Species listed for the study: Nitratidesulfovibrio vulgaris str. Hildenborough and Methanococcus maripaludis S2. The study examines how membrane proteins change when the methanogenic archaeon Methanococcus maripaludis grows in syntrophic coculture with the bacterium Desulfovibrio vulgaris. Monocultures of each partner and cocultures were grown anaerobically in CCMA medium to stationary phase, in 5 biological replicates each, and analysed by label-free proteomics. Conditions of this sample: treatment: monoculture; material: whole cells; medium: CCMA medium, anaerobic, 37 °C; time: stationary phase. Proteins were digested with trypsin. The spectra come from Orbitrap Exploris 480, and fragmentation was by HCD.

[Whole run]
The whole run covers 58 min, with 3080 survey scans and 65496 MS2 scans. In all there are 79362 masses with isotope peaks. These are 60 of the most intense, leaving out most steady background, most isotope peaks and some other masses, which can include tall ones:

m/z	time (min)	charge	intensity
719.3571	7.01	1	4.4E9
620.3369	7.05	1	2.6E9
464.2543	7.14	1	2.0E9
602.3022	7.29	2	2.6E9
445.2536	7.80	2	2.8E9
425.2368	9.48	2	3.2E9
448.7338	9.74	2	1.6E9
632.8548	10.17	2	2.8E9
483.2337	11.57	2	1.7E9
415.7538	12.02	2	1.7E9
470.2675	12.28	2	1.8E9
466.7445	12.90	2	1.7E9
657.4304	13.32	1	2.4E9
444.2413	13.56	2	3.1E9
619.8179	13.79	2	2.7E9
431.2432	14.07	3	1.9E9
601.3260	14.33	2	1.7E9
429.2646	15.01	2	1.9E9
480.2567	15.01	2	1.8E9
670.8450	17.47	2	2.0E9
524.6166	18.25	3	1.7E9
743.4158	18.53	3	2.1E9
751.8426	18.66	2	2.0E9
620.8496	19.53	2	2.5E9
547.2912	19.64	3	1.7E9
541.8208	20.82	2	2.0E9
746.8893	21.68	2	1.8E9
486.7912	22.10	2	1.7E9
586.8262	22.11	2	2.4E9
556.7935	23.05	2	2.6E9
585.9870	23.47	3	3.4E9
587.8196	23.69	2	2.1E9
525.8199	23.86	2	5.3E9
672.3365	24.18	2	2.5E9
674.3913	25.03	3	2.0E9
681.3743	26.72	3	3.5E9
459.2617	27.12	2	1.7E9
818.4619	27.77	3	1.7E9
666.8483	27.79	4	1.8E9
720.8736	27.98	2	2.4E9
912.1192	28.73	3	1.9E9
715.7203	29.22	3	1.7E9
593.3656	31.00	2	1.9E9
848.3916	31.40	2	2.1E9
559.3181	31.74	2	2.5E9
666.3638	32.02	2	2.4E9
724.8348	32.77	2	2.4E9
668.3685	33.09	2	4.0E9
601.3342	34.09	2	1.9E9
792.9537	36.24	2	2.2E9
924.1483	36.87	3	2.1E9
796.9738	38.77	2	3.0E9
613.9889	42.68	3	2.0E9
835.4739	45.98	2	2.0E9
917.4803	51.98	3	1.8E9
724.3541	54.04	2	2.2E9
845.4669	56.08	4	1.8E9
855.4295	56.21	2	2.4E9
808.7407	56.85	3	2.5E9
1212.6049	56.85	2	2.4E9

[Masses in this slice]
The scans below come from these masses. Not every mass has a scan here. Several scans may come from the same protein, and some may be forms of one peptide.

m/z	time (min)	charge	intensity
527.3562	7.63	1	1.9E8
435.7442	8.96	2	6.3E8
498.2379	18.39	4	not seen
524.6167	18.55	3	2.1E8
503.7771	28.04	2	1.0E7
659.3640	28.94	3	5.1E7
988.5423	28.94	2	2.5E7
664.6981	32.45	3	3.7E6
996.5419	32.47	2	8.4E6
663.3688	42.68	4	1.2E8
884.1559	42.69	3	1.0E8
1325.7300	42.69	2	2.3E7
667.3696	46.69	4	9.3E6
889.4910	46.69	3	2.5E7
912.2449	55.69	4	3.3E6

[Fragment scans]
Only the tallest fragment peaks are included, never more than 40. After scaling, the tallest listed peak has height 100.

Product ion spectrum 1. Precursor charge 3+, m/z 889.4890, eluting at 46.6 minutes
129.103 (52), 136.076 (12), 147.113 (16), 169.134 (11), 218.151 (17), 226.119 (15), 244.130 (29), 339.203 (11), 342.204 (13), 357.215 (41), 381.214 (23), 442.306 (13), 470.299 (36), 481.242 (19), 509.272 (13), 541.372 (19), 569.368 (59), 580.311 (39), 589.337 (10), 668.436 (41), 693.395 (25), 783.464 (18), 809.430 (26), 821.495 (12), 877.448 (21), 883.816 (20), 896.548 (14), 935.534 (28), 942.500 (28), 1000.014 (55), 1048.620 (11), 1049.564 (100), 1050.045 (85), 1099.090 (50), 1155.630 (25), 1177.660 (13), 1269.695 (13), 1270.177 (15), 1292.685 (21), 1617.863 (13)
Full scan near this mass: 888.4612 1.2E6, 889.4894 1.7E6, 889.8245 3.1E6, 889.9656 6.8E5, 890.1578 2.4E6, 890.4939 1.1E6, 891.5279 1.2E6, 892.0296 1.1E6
Ions assigned:
* 147.11 = y1
* 218.15 = y2
* 381.21 = y3
* 509.27 = y4
* 580.31 = y5
* 693.40 = y6
* 821.50 = y7
* 935.53 = y8
* 1048.62 = y9
* 1177.66 = y10
* 589.34 = y10++
* 1292.69 = y11
* 1617.86 = y14
* 809.43 = y14++
* 942.50 = y16++
* 1000.01 = y17++
* 1099.09 = y19++
* 1155.63 = y20++
* 244.13 = b2
* 357.22 = b3
* 470.30 = b4
* 569.37 = b5
* 668.44 = b6
* 783.46 = b7
* 896.55 = b8
* 129.10 = y1-H2O
* 877.45 = y15-NH3++
* 226.12 = b2-H2O
* 339.20 = b3-H2O
* 442.31 = a4
* 541.37 = a5
* 883.82 = prec-NH3+++
* 342.20 = internal DIL
* 481.24 = internal VDLH(ox)
* 136.08 = immonium Y
Top candidate: KDILVVDLH(ox)PVEDEINKLAQYAK, strong, 90%

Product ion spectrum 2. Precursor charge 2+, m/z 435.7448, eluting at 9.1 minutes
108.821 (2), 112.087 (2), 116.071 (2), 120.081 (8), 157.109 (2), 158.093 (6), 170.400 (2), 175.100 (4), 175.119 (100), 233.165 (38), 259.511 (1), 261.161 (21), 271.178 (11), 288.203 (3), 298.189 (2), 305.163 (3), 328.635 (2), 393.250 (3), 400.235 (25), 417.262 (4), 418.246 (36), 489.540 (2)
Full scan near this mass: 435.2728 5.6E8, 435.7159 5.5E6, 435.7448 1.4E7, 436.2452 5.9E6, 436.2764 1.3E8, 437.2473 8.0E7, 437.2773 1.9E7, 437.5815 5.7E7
Ions assigned: -
Top candidate: no peptide assigned

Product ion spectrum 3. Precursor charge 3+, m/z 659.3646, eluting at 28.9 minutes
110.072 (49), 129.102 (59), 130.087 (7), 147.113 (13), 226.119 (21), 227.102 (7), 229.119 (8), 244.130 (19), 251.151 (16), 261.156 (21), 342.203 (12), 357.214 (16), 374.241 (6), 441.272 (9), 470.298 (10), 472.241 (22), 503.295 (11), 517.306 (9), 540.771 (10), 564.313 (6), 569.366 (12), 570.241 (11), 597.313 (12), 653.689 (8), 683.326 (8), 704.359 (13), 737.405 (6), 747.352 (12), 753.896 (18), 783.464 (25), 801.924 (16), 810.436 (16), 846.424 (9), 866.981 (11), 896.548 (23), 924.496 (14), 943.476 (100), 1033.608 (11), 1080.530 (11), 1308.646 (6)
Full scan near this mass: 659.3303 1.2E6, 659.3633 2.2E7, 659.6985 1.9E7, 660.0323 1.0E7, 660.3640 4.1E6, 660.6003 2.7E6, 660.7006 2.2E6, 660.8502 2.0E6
Relative to scan 1, the neutral mass is about 690.37 Da lighter. Recurring here: that scan's b2, b3, b4, b5, b7, b8 and y1. Moved by the same mass, divided by the ion's charge: that scan's y16++ to 597.31 (y10++ here), y19++ to 753.90 (y13++ here), y20++ to 810.44 (y14++ here).
Ions assigned:
* 147.11 = y1
* 261.16 = y2
* 374.24 = y3
* 747.35 = y6
* 846.42 = y7
* 943.48 = y8
* 472.24 = y8++
* 1080.53 = y9
* 540.77 = y9++
* 597.31 = y10++
* 1308.65 = y11
* 704.36 = y12++
* 753.90 = y13++
* 810.44 = y14++
* 866.98 = y15++
* 924.50 = y16++
* 244.13 = b2
* 357.21 = b3
* 470.30 = b4
* 569.37 = b5
* 783.46 = b7
* 896.55 = b8
* 1033.61 = b9
* 517.31 = b9++
* 737.41 = b13++
* 801.92 = b14++
* 129.10 = y1-H2O
* 130.09 = y1-NH3
* 226.12 = b2-H2O
* 227.10 = b2-NH3
* 653.69 = prec-NH3+++
* 229.12 = internal DI
* 251.15 = internal LH
* 342.20 = internal DIL
* 441.27 = internal DILV
* 570.24 = internal PVEDE
* 683.33 = internal PVEDEI
* 110.07 = immonium H
Top candidate: KDILVVDLHPVEDEINK, very strong, 99%

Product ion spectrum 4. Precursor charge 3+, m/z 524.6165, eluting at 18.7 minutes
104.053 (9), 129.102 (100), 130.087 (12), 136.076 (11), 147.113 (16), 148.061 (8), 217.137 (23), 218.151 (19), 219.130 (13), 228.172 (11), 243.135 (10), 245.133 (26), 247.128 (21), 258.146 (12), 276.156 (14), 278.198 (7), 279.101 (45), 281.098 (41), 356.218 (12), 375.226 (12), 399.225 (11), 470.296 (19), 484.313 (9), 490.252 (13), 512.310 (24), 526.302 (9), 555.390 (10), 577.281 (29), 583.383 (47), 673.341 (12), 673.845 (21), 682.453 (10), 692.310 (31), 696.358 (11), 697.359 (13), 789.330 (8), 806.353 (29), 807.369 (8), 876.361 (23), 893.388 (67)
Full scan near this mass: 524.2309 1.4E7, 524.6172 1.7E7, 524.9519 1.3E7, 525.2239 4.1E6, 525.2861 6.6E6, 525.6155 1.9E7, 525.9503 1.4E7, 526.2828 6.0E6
Ions assigned: -
Top candidate: no confident match

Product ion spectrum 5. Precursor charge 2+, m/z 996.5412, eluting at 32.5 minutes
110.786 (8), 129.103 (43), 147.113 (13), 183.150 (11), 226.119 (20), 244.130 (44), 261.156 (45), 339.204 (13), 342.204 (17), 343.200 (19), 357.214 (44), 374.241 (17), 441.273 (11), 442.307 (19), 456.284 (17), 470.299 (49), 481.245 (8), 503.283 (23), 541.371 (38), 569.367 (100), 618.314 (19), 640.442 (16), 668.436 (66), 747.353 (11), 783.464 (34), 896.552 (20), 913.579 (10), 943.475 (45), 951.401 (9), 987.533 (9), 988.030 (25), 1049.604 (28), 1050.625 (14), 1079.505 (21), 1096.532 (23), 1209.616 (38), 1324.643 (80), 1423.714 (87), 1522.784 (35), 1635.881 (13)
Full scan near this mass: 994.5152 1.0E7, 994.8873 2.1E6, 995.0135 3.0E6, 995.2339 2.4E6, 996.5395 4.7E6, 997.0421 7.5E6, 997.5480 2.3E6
Relative to scan 3, this peptide measures about 16.00 Da heavier. The peaks in common include scan 3's b5, b7, b8, y1, y2, y3, y6 and y8. Moved by the same mass: that scan's b9 to 1049.60, y9 to 1096.53, y11 to 1324.64.
Ions assigned:
* 147.11 = y1
* 261.16 = y2
* 374.24 = y3
* 503.28 = y4
* 618.31 = y5
* 747.35 = y6
* 943.48 = y8
* 1096.53 = y9
* 1209.62 = y10
* 1324.64 = y11
* 1423.71 = y12
* 1522.78 = y13
* 244.13 = b2
* 357.21 = b3
* 470.30 = b4
* 569.37 = b5
* 668.44 = b6
* 783.46 = b7
* 896.55 = b8
* 1049.60 = b9
* 129.10 = y1-H2O
* 1079.51 = y9-NH3
* 226.12 = b2-H2O
* 339.20 = b3-H2O
* 442.31 = a4
* 541.37 = a5
* 640.44 = a6
* 987.53 = prec-H2O++
* 988.03 = prec-NH3++
* 342.20 = internal DIL
* 441.27 = internal DILV
* 481.25 = internal VDLH(ox)
Top candidate: KDILVVDLH(ox)PVEDEINK, strong, 90%

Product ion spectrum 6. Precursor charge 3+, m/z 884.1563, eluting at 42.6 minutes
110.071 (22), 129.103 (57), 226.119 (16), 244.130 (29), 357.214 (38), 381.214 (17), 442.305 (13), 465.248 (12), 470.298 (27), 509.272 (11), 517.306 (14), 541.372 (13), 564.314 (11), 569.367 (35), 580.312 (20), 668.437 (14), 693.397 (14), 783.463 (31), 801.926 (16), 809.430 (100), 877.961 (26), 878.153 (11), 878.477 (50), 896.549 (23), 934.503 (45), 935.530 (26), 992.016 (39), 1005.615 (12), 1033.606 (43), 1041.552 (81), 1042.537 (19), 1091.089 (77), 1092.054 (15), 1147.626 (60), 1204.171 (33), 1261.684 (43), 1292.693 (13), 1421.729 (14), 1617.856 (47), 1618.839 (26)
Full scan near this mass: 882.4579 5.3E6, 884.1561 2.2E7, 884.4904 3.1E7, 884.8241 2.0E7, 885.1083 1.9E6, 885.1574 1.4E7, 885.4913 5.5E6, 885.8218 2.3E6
Relative to scan 1, the neutral mass is about 16.00 Da lighter. Shared peaks include that scan's y3, y4, y5, y6, y8, y11, y14 and y14++. Shifted by that mass, divided by the ion's charge: scan 1's y16++ to 934.50, y17++ to 992.02, y19++ to 1091.09, y20++ to 1147.63.
Ions assigned:
* 381.21 = y3
* 509.27 = y4
* 580.31 = y5
* 693.40 = y6
* 935.53 = y8
* 1292.69 = y11
* 1421.73 = y12
* 1617.86 = y14
* 809.43 = y14++
* 877.96 = y15++
* 934.50 = y16++
* 992.02 = y17++
* 1041.55 = y18++
* 1091.09 = y19++
* 1147.63 = y20++
* 1204.17 = y21++
* 1261.68 = y22++
* 244.13 = b2
* 357.21 = b3
* 470.30 = b4
* 569.37 = b5
* 668.44 = b6
* 783.46 = b7
* 896.55 = b8
* 1033.61 = b9
* 517.31 = b9++
* 801.93 = b14++
* 129.10 = y1-H2O
* 226.12 = b2-H2O
* 442.31 = a4
* 541.37 = a5
* 1005.62 = a9
* 878.15 = prec-H2O+++
* 878.48 = prec-NH3+++
* 465.25 = internal VDLH
* 110.07 = immonium H
Top candidate: KDILVVDLHPVEDEINKLAQYAK, very strong, 99%

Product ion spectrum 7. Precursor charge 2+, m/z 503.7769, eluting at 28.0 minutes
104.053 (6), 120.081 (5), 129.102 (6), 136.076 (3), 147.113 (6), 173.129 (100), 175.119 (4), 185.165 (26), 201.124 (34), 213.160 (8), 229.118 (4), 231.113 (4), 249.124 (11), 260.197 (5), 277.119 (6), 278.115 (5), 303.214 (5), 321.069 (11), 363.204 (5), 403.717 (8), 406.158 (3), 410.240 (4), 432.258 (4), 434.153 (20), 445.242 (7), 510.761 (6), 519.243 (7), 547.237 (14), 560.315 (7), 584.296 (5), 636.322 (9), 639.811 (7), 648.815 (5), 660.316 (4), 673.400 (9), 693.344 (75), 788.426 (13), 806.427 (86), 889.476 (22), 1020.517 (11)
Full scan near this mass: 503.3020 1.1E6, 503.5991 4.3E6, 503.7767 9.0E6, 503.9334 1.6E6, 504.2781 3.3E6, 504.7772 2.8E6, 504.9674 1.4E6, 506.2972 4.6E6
Ions assigned:
* 147.11 = y1
* 260.20 = y2
* 806.43 = y8
* 403.72 = y8++
* 201.12 = b2
* 519.24 = b6
* 129.10 = y1-H2O
* 173.13 = a2
* 229.12 = internal DL
Top candidate: LSSSSGDLLK, strong, 90%
Probably co-isolated: LVEFMTDLQEKR [z=3] - y1 175.12, b2 213.16, y2 303.21, y3 432.26, y4 560.32, y5 673.40, y6 788.43, y7 889.48, y8 1020.52

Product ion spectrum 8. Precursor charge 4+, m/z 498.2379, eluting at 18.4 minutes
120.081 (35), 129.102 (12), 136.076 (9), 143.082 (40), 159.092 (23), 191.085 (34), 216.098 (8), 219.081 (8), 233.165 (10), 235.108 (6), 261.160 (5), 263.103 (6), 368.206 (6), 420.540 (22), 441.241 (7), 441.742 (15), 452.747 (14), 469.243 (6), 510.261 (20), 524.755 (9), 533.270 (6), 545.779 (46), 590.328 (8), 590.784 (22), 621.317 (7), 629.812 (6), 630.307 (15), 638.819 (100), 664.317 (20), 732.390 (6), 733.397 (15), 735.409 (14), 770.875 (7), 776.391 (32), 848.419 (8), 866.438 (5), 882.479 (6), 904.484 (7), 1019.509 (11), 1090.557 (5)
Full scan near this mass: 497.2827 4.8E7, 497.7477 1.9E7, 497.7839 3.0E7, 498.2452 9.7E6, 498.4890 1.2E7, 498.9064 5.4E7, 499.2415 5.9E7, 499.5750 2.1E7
Ions assigned: -
Top candidate: no confident match

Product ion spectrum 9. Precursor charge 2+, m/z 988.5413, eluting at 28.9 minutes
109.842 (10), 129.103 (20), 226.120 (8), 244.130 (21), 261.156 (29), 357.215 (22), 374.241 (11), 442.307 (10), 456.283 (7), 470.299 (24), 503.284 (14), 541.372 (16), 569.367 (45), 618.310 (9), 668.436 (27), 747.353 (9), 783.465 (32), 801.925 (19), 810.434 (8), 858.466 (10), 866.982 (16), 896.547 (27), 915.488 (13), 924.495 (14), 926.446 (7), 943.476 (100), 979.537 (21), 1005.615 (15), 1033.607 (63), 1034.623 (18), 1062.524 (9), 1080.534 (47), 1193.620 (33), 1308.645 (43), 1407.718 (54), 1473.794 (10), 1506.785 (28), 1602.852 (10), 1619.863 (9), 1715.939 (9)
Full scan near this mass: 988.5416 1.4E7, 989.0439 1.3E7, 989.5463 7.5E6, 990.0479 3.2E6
Same neutral mass as scan 3, in a different charge state and at about the same time. Recurring here: scan 3's y3, y6, y8, y9, y11, y14++, y15++ and y16++.
Ions assigned:
* 261.16 = y2
* 374.24 = y3
* 503.28 = y4
* 618.31 = y5
* 747.35 = y6
* 943.48 = y8
* 1080.53 = y9
* 1193.62 = y10
* 1308.65 = y11
* 1407.72 = y12
* 1506.79 = y13
* 1619.86 = y14
* 810.43 = y14++
* 866.98 = y15++
* 924.50 = y16++
* 244.13 = b2
* 357.22 = b3
* 470.30 = b4
* 569.37 = b5
* 668.44 = b6
* 783.47 = b7
* 896.55 = b8
* 1033.61 = b9
* 1473.79 = b13
* 1602.85 = b14
* 801.93 = b14++
* 1715.94 = b15
* 858.47 = b15++
* 915.49 = b16++
* 129.10 = y1-H2O
* 926.45 = y8-NH3
* 1062.52 = y9-H2O
* 226.12 = b2-H2O
* 442.31 = a4
* 541.37 = a5
* 1005.62 = a9
* 979.54 = prec-H2O++
Top candidate: KDILVVDLHPVEDEINK, very strong, 99%

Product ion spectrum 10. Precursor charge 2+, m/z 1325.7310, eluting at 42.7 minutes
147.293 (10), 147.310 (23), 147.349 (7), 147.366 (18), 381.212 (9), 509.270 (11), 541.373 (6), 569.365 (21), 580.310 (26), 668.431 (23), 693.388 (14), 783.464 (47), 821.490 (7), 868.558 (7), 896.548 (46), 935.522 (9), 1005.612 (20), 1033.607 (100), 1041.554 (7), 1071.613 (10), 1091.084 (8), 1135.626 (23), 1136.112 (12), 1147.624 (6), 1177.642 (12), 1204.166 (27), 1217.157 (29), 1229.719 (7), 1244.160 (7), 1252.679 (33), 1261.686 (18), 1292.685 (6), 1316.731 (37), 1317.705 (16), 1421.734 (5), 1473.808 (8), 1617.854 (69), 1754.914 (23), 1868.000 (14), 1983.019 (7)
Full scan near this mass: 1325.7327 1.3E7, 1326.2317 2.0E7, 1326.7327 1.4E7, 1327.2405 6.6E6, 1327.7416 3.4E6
Same neutral mass as scan 6, at another charge and at about the same time. Recurring here: scan 6's y11, y12, y14, y18++, y19++, y20++, y21++ and y22++.
Ions assigned:
* 381.21 = y3
* 509.27 = y4
* 580.31 = y5
* 693.39 = y6
* 821.49 = y7
* 935.52 = y8
* 1292.69 = y11
* 1421.73 = y12
* 1617.85 = y14
* 1754.91 = y15
* 1868.00 = y16
* 1983.02 = y17
* 1041.55 = y18++
* 1091.08 = y19++
* 1147.62 = y20++
* 1204.17 = y21++
* 1261.69 = y22++
* 569.37 = b5
* 668.43 = b6
* 783.46 = b7
* 896.55 = b8
* 1033.61 = b9
* 1229.72 = b11
* 1473.81 = b13
* 1135.63 = b20++
* 1217.16 = b21++
* 1252.68 = b22++
* 1244.16 = b22-NH3++
* 541.37 = a5
* 868.56 = a8
* 1005.61 = a9
* 1316.73 = prec-H2O++
Top candidate: KDILVVDLHPVEDEINKLAQYAK, very strong, 99%

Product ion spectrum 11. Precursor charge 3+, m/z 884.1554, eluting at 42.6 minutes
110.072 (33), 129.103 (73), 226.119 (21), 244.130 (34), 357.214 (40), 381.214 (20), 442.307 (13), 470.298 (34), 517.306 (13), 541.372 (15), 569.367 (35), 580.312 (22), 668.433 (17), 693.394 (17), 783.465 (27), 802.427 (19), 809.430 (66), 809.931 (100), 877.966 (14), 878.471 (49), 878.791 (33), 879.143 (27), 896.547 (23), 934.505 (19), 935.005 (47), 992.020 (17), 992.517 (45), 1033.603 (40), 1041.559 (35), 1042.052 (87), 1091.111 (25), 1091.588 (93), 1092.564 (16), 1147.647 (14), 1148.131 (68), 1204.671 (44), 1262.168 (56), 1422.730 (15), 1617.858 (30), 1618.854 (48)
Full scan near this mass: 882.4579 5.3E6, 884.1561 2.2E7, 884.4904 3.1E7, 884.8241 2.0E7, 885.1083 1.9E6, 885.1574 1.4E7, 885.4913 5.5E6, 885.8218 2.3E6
Same precursor as scan 6 and at about the same time. Recurring here: that scan's y5, y6, y14, y14++, y15++, y16++, y17++ and y18++.
Ions assigned:
* 381.21 = y3
* 580.31 = y5
* 693.39 = y6
* 1617.86 = y14
* 809.43 = y14++
* 877.97 = y15++
* 934.51 = y16++
* 992.02 = y17++
* 1041.56 = y18++
* 244.13 = b2
* 357.21 = b3
* 470.30 = b4
* 569.37 = b5
* 668.43 = b6
* 783.47 = b7
* 896.55 = b8
* 1033.60 = b9
* 517.31 = b9++
* 129.10 = y1-H2O
* 226.12 = b2-H2O
* 442.31 = a4
* 541.37 = a5
* 878.47 = prec-NH3+++
* 110.07 = immonium H
* 809.93 = y14++ M+1
* 1618.85 = y14 M+1
Top candidate: KDILVVDLHPVEDEINKLAQYAK, very strong, 99%

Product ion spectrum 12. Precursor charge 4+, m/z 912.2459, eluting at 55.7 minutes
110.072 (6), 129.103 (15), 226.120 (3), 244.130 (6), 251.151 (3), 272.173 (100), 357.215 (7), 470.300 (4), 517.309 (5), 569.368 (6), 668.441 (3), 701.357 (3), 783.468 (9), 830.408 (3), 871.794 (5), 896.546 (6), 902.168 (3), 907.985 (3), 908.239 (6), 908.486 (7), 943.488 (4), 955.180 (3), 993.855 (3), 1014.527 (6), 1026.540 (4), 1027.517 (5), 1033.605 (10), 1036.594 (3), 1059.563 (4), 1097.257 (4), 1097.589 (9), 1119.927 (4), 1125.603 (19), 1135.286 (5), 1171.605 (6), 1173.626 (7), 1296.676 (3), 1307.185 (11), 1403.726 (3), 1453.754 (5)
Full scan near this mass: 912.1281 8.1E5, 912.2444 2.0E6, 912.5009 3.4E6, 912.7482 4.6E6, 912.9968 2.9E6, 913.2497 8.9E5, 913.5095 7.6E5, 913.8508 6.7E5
Relative to scan 10, the neutral mass is about 995.51 Da heavier. Shared peaks include scan 10's b5, b6, b7, b8 and b9.
Ions assigned:
* 272.17 = y2
* 701.36 = y6
* 830.41 = y7
* 943.49 = y8
* 1014.53 = y9
* 1307.19 = y23++
* 871.79 = y23+++
* 955.18 = y25+++
* 1026.54 = y27+++
* 1059.56 = y28+++
* 1097.26 = y29+++
* 244.13 = b2
* 357.22 = b3
* 470.30 = b4
* 569.37 = b5
* 668.44 = b6
* 783.47 = b7
* 896.55 = b8
* 1033.61 = b9
* 517.31 = b9++
* 1125.60 = b30+++
* 226.12 = b2-H2O
* 907.99 = prec-NH3++++
* 251.15 = internal LH
* 110.07 = immonium H
* 908.24 = prec-NH3++++ M+1
* 908.49 = prec-NH3++++ M+2
* 1097.59 = y29+++ M+1
Top candidate: KDILVVDLHPVEDEINKLAQYAKALENSLDPR, strong, 90%

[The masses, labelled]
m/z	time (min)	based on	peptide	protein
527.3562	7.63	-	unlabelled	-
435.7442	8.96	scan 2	unlabelled	-
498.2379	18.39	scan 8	unlabelled	-
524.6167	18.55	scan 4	unlabelled	-
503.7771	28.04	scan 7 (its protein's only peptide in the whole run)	LSSSSGDLLK	Methyl-accepting chemotaxis protein, putative (Q726S1) (rests on one peptide)
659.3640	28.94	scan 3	KDILVVDLHPVEDEINK	mtrB
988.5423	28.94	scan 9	KDILVVDLHPVEDEINK	mtrB
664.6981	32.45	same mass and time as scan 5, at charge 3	KDILVVDLH(ox)PVEDEINK	mtrB
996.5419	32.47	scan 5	KDILVVDLH(ox)PVEDEINK	mtrB
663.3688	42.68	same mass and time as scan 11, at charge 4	KDILVVDLHPVEDEINKLAQYAK	mtrB
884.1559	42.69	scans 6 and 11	KDILVVDLHPVEDEINKLAQYAK	mtrB
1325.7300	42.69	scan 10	KDILVVDLHPVEDEINKLAQYAK	mtrB
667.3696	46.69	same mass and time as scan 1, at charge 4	KDILVVDLH(ox)PVEDEINKLAQYAK	mtrB
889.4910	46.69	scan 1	KDILVVDLH(ox)PVEDEINKLAQYAK	mtrB
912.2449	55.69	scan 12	KDILVVDLHPVEDEINKLAQYAKALENSLDPR	mtrB

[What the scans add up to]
- Scans 1, 3, 5, 6, 9, 10, 11 and 12: 3 peptides of Tetrahydromethanopterin S-methyltransferase subunit B (mtrB, Q6LWZ1). These scans cover residues 26-57 of its 108 residues.